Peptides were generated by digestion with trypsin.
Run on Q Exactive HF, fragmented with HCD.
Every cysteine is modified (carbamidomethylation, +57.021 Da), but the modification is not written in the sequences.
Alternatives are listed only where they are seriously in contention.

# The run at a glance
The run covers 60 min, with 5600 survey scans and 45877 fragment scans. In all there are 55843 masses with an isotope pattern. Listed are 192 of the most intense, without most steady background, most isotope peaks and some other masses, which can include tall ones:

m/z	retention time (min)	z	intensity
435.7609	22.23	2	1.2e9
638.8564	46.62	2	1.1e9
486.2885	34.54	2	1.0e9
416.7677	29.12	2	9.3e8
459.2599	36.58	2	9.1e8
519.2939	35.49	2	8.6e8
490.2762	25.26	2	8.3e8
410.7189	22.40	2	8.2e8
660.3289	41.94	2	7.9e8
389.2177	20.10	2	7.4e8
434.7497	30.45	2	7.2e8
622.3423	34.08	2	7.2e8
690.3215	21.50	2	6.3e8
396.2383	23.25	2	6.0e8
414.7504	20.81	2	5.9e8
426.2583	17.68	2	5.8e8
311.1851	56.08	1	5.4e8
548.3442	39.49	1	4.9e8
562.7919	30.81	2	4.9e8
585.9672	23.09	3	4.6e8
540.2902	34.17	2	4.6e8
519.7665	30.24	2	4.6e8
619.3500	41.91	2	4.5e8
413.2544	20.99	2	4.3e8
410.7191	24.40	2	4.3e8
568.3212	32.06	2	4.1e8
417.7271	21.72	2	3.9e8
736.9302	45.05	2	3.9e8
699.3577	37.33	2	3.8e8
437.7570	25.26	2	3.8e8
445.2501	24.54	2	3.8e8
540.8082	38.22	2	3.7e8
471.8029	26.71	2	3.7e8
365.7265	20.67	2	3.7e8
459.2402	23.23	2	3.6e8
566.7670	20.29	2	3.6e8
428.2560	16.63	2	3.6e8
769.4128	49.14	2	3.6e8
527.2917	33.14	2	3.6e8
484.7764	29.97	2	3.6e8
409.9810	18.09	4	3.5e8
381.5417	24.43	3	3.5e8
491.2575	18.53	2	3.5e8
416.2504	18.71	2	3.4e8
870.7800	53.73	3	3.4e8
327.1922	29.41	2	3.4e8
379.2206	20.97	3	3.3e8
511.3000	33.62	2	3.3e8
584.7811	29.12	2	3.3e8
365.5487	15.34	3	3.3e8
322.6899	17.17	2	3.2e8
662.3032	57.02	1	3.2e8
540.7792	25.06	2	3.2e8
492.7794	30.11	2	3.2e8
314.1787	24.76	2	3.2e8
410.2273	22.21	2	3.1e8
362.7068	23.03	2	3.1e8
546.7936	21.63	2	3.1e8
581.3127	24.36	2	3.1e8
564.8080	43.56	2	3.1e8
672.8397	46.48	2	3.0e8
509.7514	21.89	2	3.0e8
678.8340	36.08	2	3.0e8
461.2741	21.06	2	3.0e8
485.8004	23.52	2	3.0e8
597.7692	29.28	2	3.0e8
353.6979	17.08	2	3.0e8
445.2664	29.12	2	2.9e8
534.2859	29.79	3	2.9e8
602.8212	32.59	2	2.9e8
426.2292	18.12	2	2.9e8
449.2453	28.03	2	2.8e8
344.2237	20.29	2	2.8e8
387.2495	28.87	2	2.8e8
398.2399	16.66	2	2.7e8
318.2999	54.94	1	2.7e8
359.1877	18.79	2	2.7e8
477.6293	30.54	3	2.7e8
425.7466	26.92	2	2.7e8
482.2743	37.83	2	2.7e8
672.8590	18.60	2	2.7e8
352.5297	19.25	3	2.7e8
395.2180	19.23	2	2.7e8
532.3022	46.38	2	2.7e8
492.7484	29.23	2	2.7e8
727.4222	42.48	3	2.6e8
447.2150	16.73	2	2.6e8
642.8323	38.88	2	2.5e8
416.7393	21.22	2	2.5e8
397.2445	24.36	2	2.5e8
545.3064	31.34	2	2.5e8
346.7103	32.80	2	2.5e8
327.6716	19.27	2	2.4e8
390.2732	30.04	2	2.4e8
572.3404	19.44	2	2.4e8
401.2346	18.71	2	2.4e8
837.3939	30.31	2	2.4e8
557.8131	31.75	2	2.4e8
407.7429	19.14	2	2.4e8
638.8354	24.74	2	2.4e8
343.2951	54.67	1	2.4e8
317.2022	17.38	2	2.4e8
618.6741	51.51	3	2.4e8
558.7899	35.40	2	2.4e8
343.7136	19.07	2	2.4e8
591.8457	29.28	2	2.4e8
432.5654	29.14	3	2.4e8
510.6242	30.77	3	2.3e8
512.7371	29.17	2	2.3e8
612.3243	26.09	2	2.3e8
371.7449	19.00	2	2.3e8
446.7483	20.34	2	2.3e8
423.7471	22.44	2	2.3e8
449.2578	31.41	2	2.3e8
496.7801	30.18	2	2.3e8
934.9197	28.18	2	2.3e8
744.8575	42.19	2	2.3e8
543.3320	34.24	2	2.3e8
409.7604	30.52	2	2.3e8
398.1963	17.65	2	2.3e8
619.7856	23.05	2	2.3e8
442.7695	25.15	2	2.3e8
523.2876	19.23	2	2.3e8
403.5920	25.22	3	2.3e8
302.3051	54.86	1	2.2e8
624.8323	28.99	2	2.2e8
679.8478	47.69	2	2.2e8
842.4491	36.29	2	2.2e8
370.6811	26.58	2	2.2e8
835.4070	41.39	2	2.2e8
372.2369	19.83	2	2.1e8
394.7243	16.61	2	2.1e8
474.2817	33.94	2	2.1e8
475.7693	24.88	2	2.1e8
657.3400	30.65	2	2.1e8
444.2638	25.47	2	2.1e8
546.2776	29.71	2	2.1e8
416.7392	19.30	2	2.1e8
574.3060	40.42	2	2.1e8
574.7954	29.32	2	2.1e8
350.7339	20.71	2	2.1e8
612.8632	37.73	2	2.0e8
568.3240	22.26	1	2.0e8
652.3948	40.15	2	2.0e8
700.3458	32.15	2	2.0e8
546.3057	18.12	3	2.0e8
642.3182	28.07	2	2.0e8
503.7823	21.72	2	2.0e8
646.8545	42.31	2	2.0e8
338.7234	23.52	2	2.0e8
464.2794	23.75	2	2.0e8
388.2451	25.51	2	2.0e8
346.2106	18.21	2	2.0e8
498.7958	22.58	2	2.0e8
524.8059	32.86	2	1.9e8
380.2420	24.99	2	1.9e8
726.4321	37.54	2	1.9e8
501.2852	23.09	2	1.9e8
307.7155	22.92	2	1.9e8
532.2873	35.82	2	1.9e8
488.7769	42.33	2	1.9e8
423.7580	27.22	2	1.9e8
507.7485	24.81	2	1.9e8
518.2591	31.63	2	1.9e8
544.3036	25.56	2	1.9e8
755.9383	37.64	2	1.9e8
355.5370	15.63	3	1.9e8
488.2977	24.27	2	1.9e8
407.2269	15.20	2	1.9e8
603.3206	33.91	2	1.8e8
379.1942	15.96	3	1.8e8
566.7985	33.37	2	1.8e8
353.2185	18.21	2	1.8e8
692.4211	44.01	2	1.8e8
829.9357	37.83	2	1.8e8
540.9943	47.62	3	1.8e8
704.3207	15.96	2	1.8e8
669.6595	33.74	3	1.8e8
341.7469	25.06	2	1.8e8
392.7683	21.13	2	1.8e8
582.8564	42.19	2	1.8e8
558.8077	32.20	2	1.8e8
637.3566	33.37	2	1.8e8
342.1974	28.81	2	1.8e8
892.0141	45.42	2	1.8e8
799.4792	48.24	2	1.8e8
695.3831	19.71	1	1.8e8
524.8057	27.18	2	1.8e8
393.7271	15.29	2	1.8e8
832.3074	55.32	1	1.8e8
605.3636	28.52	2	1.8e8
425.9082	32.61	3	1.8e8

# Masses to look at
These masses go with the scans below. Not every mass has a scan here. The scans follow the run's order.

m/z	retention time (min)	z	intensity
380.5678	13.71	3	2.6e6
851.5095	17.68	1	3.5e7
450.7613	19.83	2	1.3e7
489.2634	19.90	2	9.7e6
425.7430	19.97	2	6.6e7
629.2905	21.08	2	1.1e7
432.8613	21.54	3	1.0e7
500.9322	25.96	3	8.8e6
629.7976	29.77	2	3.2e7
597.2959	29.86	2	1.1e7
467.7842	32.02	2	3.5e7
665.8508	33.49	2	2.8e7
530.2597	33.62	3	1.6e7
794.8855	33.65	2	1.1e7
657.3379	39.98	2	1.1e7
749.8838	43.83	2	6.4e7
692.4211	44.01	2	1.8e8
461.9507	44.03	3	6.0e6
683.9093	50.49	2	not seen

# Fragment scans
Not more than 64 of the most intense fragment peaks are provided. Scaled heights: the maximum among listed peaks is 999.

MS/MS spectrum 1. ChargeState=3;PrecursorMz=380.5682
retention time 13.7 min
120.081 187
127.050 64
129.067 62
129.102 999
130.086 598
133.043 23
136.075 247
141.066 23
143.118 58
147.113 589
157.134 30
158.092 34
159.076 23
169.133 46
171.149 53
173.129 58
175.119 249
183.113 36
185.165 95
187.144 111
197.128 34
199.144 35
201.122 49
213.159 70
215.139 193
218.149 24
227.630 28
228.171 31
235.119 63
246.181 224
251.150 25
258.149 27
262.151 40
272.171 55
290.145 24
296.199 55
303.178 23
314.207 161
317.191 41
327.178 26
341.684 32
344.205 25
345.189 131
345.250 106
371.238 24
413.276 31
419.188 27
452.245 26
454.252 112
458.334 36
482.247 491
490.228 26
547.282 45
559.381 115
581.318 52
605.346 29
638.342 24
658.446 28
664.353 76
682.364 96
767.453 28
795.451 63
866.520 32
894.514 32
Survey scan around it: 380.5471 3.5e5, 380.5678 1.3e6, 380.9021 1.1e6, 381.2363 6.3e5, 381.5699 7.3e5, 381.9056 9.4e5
Potential peptides:
1. RTSHVTIVVK | firm
Peak labels:
147.113	y1
246.181	y2
345.250	y3
173.129	y3^2
458.334	y4
559.381	y5
658.446	y6
345.189	b3
482.247	b4
581.318	b5
682.364	b6
341.684	b6^2
795.451	b7
894.514	b8
129.102	y1-H2O
130.086	y1-NH3
228.171	y2-H2O
327.178	b3-H2O
664.353	b6-H2O
317.191	a3
454.252	a4
767.453	a7
866.520	a8
171.149	internal-VV-CO
183.113	internal-VT-H2O
185.165	internal-IV-CO
187.144	internal-TI-CO
197.128	internal-TI-H2O
199.144	internal-VV
201.122	internal-VT
213.159	internal-IV
215.139	internal-TI
296.199	internal-VTI-H2O
314.207	internal-VTI
413.276	internal-VTIV

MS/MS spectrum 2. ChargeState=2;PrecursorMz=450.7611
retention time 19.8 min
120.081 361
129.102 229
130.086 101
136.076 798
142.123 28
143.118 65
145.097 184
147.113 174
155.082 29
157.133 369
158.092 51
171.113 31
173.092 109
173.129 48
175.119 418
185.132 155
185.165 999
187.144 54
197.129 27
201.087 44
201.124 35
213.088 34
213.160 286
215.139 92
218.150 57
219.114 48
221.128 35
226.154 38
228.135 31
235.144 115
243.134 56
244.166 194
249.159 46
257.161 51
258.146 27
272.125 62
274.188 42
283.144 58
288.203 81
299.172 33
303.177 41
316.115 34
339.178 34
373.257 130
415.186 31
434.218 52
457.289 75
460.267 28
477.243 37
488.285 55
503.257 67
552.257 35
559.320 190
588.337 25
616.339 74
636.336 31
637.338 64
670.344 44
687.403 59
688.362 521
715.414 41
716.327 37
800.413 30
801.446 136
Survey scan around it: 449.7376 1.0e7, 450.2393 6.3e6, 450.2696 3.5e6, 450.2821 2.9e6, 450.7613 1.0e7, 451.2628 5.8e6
Potential peptides:
1. VLEADVVR | firm
Peak labels:
175.119	y1
274.188	y2
373.257	y3
488.285	y4
559.320	y5
688.362	y6
801.446	y7
213.160	b2
158.092	y1-NH3
257.161	y2-NH3
185.165	a2
316.115	internal-EAD
415.186	internal-EADV

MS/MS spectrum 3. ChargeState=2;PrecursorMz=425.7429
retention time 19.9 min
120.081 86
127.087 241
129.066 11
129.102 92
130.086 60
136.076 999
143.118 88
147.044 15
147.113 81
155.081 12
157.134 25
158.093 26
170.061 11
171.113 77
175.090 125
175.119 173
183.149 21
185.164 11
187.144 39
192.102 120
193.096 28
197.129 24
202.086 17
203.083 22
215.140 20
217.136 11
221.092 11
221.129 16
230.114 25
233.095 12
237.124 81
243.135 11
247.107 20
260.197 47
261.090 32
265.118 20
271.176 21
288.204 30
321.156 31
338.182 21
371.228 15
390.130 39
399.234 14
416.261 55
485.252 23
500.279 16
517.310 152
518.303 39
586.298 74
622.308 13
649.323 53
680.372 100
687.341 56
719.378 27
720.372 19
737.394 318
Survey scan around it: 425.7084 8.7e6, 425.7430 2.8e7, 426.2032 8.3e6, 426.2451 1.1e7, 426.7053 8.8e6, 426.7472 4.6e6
Potential peptides:
1. LGYTQLR | firm
Peak labels:
175.119	y1
288.204	y2
416.261	y3
517.310	y4
680.372	y5
737.394	y6
171.113	b2
158.093	y1-NH3
271.176	y2-NH3
399.234	y3-NH3
500.279	y4-NH3
719.378	y6-H2O
720.372	y6-NH3
143.118	a2
193.096	internal-GY-CO
221.092	internal-GY
230.114	internal-TQ
237.124	internal-YT-CO
247.107	internal-YT-H2O
265.118	internal-YT
136.076	immonium Y

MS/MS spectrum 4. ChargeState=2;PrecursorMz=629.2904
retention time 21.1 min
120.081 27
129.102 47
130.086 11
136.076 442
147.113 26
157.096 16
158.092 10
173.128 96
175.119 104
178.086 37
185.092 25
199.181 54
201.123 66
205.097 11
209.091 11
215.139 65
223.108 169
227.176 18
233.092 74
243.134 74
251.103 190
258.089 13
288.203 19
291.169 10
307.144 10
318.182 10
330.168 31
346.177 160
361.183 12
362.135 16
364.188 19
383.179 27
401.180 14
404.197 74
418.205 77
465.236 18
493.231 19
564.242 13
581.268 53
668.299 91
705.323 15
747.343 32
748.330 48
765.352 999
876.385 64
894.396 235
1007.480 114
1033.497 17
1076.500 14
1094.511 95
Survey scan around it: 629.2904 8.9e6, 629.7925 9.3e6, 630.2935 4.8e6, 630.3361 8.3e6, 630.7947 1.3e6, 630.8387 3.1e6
Potential peptides:
1. YSIEPSYGGER | firm
Peak labels:
175.119	y1
361.183	y3
418.205	y4
581.268	y5
668.299	y6
765.352	y7
383.179	y7^2
894.396	y8
1007.480	y9
1094.511	y10
251.103	b2
364.188	b3
493.231	b4
158.092	y1-NH3
401.180	y4-NH3
564.242	y5-NH3
747.343	y7-H2O
748.330	y7-NH3
876.385	y8-H2O
1076.500	y10-H2O
233.092	b2-H2O
346.177	b3-H2O
223.108	a2
465.236	a4
157.096	internal-PS-CO
173.128	internal-SI-CO
185.092	internal-PS
201.123	internal-SI
215.139	internal-IE-CO
243.134	internal-IE
330.168	internal-SIE
136.076	immonium Y

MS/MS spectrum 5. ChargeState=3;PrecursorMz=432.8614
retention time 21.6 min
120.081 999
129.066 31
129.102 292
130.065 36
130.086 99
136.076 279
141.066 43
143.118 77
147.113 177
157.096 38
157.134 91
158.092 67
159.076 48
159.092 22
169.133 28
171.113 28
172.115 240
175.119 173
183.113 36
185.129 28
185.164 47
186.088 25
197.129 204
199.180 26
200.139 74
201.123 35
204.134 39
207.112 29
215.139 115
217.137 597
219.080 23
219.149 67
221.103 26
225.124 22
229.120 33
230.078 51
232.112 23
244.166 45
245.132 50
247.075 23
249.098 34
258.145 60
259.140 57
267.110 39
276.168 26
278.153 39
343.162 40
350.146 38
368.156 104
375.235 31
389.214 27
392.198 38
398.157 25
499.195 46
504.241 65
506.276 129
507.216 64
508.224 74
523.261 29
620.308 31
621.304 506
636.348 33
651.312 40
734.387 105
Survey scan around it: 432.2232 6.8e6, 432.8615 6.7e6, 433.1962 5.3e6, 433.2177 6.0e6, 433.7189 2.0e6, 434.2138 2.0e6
Potential peptides:
1. TEHMFFDNQK | firm
Peak labels:
147.113	y1
389.214	y3
504.241	y4
651.312	y5
368.156	b3
499.195	b4
129.102	y1-H2O
130.086	y1-NH3
258.145	y2-NH3
350.146	b3-H2O
120.081	immonium F

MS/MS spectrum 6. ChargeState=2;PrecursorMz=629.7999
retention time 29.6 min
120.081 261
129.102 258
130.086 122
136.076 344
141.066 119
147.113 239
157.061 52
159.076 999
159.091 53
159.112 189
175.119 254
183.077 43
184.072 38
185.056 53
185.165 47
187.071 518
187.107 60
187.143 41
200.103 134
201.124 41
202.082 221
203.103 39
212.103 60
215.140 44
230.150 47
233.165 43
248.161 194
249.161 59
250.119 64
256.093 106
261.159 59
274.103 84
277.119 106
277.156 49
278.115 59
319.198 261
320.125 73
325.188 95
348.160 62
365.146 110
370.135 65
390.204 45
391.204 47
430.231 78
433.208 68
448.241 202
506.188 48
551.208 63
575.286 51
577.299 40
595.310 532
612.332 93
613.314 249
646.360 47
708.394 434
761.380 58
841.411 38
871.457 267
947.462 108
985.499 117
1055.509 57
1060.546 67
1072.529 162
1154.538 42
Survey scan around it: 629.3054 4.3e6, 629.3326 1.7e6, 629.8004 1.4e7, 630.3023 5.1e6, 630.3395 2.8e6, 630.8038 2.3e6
Potential peptides:
1. DASNYLFEATK | firm
Peak labels:
147.113	y1
248.161	y2
319.198	y3
448.241	y4
595.310	y5
708.394	y6
871.457	y7
985.499	y8
1072.529	y9
187.071	b2
274.103	b3
551.208	b5
129.102	y1-H2O
130.086	y1-NH3
230.150	y2-H2O
430.231	y4-H2O
577.299	y5-H2O
1055.509	y9-NH3
256.093	b3-H2O
370.135	b4-H2O
159.076	a2
184.072	internal-SN-H2O
202.082	internal-SN
233.165	internal-LF-CO
249.161	internal-YL-CO
250.119	internal-NY-CO
261.159	internal-LF
277.119	internal-FE
277.156	internal-YL
278.115	internal-NY
365.146	internal-SNY
390.204	internal-LFE
120.081	immonium F
136.076	immonium Y

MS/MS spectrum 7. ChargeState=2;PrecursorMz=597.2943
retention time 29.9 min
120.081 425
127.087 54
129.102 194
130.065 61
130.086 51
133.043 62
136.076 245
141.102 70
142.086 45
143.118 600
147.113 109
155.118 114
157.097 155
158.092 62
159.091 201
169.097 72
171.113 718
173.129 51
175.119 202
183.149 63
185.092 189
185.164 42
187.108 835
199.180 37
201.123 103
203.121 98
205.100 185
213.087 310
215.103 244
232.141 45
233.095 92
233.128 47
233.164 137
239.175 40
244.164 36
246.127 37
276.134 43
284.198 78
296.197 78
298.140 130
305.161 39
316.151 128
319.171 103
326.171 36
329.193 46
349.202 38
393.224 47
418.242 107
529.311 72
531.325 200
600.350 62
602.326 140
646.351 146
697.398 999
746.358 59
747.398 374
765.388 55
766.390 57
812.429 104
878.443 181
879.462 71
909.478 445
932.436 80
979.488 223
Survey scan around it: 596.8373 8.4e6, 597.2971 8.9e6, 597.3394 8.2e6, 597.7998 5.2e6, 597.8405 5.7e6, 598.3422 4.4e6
Potential peptides:
1. DVTMTDLVSGR | firm
Peak labels:
175.119	y1
232.141	y2
319.171	y3
418.242	y4
531.325	y5
646.351	y6
747.398	y7
878.443	y8
979.488	y9
215.103	b2
316.151	b3
158.092	y1-NH3
298.140	b3-H2O
187.108	a2
Likely co-fragmented peptide: AVLPDPASLGPR/2 at m/z 596.84, with b2 171.113, b3 284.198, y3 329.193, y5 529.311, y6 600.350, y7 697.398, y8 812.429, y9 909.478

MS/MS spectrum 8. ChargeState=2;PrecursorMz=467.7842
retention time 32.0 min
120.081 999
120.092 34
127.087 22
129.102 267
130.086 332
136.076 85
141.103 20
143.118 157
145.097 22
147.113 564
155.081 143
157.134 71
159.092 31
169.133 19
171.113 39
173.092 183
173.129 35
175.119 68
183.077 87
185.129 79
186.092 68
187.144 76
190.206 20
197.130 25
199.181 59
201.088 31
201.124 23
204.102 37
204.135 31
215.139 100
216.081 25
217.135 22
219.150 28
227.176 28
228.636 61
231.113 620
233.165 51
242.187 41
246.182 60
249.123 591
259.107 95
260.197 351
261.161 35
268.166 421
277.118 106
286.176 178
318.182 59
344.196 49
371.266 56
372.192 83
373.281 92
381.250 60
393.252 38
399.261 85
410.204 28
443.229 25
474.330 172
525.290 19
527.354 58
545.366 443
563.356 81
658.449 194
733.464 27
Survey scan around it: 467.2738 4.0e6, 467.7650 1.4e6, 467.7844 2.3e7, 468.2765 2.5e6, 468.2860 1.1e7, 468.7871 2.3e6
Potential peptides:
1. EFIATIIK | firm
Peak labels:
147.113	y1
260.197	y2
373.281	y3
474.330	y4
545.366	y5
658.449	y6
277.118	b2
129.102	y1-H2O
130.086	y1-NH3
242.187	y2-H2O
527.354	y5-H2O
259.107	b2-H2O
372.192	b3-H2O
443.229	b4-H2O
249.123	a2
145.097	internal-AT-CO
155.081	internal-AT-H2O
157.134	internal-IA-CO
173.092	internal-AT
185.129	internal-IA
187.144	internal-TI-CO
197.130	internal-TI-H2O
199.181	internal-II-CO
215.139	internal-TI
227.176	internal-II
233.165	internal-FI-CO
261.161	internal-FI
268.166	internal-IAT-H2O
286.176	internal-IAT
399.261	internal-IATI
120.081	immonium F

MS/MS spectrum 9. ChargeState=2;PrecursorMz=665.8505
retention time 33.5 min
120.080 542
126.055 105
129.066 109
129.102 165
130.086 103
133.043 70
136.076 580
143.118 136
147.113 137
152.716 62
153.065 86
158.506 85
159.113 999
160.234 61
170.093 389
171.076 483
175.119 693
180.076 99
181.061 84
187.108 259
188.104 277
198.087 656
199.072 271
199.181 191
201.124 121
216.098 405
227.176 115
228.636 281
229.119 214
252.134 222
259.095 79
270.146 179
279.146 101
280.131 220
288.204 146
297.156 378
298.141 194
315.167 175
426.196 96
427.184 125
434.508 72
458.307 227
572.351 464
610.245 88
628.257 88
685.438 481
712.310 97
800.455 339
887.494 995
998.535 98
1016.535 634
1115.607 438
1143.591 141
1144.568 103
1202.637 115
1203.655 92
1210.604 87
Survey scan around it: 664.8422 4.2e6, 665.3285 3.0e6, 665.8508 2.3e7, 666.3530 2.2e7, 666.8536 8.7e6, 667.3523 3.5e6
Potential peptides:
1. QSVESDINGLLR | firm
Peak labels:
175.119	y1
288.204	y2
458.307	y4
572.351	y5
685.438	y6
800.455	y7
887.494	y8
1016.535	y9
1115.607	y10
1202.637	y11
216.098	b2
315.167	b3
998.535	y9-H2O
198.087	b2-H2O
199.072	b2-NH3
297.156	b3-H2O
298.141	b3-NH3
426.196	b4-H2O
427.184	b4-NH3
628.257	b6-H2O
188.104	a2
159.113	internal-SV-CO
187.108	internal-SV
199.181	internal-LL-CO
201.124	internal-VE-CO
227.176	internal-LL
229.119	internal-VE

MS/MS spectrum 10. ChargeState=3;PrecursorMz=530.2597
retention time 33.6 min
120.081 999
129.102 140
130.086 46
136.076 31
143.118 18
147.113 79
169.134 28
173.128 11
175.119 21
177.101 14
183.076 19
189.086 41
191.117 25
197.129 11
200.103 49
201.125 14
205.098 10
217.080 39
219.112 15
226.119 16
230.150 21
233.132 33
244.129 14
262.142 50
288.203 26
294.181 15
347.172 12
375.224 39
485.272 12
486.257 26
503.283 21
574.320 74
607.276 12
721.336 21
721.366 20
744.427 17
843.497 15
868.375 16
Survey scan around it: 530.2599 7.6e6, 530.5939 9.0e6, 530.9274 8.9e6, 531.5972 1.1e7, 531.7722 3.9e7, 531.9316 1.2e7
Potential peptides:
1. GGFTKDDFFAQLDK | good
Peak labels:
147.113	y1
262.142	y2
375.224	y3
503.283	y4
574.320	y5
129.102	y1-H2O
130.086	y1-NH3
244.129	y2-H2O
485.272	y4-H2O
486.257	y4-NH3
177.101	internal-GF-CO
191.117	internal-FA-CO
200.103	internal-AQ
205.098	internal-GF
219.112	internal-FA
230.150	internal-TK
347.172	internal-FAQ
120.081	immonium F

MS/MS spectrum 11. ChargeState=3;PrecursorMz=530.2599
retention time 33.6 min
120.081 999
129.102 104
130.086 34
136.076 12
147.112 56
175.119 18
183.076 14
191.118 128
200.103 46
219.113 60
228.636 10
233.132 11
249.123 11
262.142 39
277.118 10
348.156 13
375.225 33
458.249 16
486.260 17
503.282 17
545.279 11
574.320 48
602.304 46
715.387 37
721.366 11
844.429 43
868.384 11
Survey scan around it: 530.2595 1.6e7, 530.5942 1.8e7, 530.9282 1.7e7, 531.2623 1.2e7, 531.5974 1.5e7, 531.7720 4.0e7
Same precursor as scan 10 and at about the same time. Recurring here: that scan's y1, y2, y3, y4 and y5.
Potential peptides:
1. GGFTKDDFFAQLDK | good
Peak labels:
147.112	y1
262.142	y2
375.225	y3
503.282	y4
574.320	y5
868.384	b8
129.102	y1-H2O
130.086	y1-NH3
486.260	y4-NH3
191.118	internal-FA-CO
200.103	internal-AQ
219.113	internal-FA
249.123	internal-FT
120.081	immonium F

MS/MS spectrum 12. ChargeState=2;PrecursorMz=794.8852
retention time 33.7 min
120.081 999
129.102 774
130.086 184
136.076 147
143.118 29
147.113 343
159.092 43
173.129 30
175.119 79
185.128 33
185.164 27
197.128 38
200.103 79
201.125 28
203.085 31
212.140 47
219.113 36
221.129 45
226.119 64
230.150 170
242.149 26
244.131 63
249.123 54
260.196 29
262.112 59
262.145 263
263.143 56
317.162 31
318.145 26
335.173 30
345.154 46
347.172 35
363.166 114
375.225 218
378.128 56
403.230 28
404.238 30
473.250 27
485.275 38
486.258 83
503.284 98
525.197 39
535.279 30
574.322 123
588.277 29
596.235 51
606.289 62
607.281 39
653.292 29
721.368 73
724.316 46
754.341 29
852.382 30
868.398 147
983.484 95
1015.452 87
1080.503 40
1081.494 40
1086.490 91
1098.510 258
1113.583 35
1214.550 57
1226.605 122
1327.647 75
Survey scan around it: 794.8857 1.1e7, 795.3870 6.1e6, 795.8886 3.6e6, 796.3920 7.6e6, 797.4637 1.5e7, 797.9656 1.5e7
Same neutral mass as scan 10, in a different charge state and at about the same time. Recurring here: that scan's y1, y3, y4 and y5.
Potential peptides:
1. GGFTKDDFFAQLDK | firm
Peak labels:
147.113	y1
375.225	y3
503.284	y4
574.322	y5
983.484	y8
1098.510	y9
1226.605	y10
363.166	b4
606.289	b6
1015.452	b9
1086.490	b10
1214.550	b11
129.102	y1-H2O
130.086	y1-NH3
244.131	y2-H2O
485.275	y4-H2O
486.258	y4-NH3
1080.503	y9-H2O
1081.494	y9-NH3
345.154	b4-H2O
473.250	b5-H2O
588.277	b6-H2O
335.173	a4
200.103	internal-AQ
212.140	internal-TK-H2O
219.113	internal-FA
221.129	internal-FT-CO
230.150	internal-TK
242.149	internal-QL
249.123	internal-FT
347.172	internal-FAQ
378.128	internal-DDF
525.197	internal-DDFF
120.081	immonium F

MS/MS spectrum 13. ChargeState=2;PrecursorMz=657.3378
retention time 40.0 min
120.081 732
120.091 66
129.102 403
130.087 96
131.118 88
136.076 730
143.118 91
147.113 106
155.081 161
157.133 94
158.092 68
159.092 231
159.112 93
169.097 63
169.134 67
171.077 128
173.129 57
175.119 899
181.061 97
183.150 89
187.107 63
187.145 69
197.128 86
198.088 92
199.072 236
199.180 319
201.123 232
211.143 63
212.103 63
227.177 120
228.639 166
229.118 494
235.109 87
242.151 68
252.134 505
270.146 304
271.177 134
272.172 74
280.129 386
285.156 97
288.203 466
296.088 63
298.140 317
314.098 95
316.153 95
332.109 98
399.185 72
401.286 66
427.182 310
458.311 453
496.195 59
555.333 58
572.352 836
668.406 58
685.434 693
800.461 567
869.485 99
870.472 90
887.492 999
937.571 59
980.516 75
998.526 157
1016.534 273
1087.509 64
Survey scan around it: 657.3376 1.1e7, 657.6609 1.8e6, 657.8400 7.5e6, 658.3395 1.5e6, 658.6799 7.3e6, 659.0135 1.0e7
Relative to scan 9, this peptide measures about 17.03 Da lighter. Recurring here: scan 9's y1, y2, y4, y5, y6, y7, y8 and y9. Shifted by that mass: that scan's b2 to 199.072, b3 to 298.140.
Potential peptides:
1. (pyro)-QSVESDINGLLR | firm
Peak labels:
175.119	y1
288.203	y2
401.286	y3
458.311	y4
572.352	y5
685.434	y6
800.461	y7
887.492	y8
1016.534	y9
199.072	b2
298.140	b3
427.182	b4
158.092	y1-NH3
271.177	y2-NH3
668.406	y6-NH3
869.485	y8-H2O
870.472	y8-NH3
998.526	y9-H2O
181.061	b2-H2O
280.129	b3-H2O
171.077	a2
270.146	a3
399.185	a4
159.112	internal-SV-CO
169.097	internal-SV-H2O
187.107	internal-SV
199.180	internal-LL-CO
201.123	internal-VE-CO
227.177	internal-LL
229.118	internal-VE
285.156	internal-ING
314.098	internal-ESD-H2O
332.109	internal-ESD

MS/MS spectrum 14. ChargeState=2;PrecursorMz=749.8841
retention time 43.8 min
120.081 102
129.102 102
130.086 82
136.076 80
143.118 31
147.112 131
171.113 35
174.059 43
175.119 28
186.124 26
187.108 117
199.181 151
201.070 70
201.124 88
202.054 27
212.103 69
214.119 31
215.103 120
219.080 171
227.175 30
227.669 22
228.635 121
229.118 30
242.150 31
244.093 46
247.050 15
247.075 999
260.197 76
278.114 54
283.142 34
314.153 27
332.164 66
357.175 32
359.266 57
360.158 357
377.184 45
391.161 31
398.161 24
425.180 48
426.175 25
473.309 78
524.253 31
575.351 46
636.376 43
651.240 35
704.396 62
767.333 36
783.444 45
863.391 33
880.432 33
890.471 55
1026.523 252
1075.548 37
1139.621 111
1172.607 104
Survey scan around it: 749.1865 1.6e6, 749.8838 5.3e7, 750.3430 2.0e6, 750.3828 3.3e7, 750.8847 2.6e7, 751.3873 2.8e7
Potential peptides:
1. MDIIGADFYNVLK | firm
Peak labels:
147.112	y1
260.197	y2
359.266	y3
473.309	y4
636.376	y5
783.444	y6
1026.523	y9
1139.621	y10
247.075	b2
360.158	b3
863.391	b8
129.102	y1-H2O
130.086	y1-NH3
219.080	a2
332.164	a3
143.118	internal-IG-CO
171.113	internal-IG
186.124	internal-NV-CO
199.181	internal-II-CO
201.124	internal-DI-CO
214.119	internal-NV
227.175	internal-II
229.118	internal-DI
242.150	internal-IGA
244.093	internal-GAD
278.114	internal-YN
357.175	internal-IGAD
377.184	internal-YNV
391.161	internal-GADF
425.180	internal-FYN
524.253	internal-FYNV
120.081	immonium F
136.076	immonium Y

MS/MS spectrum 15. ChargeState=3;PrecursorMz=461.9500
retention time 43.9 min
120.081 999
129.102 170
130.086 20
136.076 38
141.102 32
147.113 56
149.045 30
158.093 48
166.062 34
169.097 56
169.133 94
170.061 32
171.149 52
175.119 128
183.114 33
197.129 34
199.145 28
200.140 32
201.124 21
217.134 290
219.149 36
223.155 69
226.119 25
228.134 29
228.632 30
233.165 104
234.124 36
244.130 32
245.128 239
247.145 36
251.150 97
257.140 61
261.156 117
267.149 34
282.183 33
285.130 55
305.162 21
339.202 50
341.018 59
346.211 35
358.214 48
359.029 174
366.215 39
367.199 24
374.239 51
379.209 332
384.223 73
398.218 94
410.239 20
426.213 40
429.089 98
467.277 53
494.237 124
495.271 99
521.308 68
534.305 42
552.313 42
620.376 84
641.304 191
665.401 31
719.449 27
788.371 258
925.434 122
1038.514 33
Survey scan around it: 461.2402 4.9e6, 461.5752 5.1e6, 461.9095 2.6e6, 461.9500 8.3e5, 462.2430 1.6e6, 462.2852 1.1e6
Potential peptides:
1. QVGVPAIVVFLNK | firm
Peak labels:
147.113	y1
261.156	y2
374.239	y3
521.308	y4
620.376	y5
719.449	y6
228.134	b2
384.223	b4
552.313	b6
665.401	b7
129.102	y1-H2O
130.086	y1-NH3
244.130	y2-NH3
366.215	b4-H2O
367.199	b4-NH3
534.305	b6-H2O
200.140	a2
282.183	internal-PAI
346.211	internal-VVF
120.081	immonium F

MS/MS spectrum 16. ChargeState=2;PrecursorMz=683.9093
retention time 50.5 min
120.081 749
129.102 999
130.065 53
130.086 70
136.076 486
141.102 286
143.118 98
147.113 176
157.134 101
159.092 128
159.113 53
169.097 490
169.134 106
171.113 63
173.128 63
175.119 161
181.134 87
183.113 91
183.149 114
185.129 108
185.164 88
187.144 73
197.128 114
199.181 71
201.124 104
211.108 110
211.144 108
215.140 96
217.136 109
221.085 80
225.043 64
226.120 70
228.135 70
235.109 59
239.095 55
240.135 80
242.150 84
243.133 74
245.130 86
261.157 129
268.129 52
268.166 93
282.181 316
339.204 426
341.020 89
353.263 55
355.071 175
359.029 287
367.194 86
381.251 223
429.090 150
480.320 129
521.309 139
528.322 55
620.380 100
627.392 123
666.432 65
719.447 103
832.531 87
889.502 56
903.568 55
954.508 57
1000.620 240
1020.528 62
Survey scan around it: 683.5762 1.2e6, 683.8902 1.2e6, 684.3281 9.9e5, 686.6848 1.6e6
Compared with scan 15, the neutral mass is about 17.02 Da lighter. The peaks in common include scan 15's y1, y2, y4, y5 and y6. Shifted by that mass: scan 15's b2 to 211.108, b4 to 367.194.
Potential peptides:
1. (pyro)-QVGVPAIVVFLNK | firm
Peak labels:
147.113	y1
261.157	y2
521.309	y4
620.380	y5
719.447	y6
832.531	y7
903.568	y8
1000.620	y9
211.108	b2
268.129	b3
367.194	b4
129.102	y1-H2O
130.086	y1-NH3
183.113	a2
240.135	a3
339.204	a4
268.166	internal-VPA
282.181	internal-PAI
381.251	internal-VPAI
480.320	internal-PAIVV
120.081	immonium F

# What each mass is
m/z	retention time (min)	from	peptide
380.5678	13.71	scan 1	RTSHVTIVVK
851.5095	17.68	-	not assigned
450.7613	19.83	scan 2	VLEADVVR
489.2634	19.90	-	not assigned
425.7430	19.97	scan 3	LGYTQLR
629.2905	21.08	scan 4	YSIEPSYGGER
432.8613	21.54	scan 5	TEHMFFDNQK
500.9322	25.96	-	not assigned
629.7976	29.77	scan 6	DASNYLFEATK
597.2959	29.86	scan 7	DVTMTDLVSGR
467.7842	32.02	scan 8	EFIATIIK
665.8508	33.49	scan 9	QSVESDINGLLR
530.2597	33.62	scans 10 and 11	GGFTKDDFFAQLDK
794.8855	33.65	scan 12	GGFTKDDFFAQLDK
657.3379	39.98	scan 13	(pyro)-QSVESDINGLLR
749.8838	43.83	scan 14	MDIIGADFYNVLK
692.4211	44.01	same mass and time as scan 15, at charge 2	QVGVPAIVVFLNK
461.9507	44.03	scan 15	QVGVPAIVVFLNK
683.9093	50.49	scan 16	(pyro)-QVGVPAIVVFLNK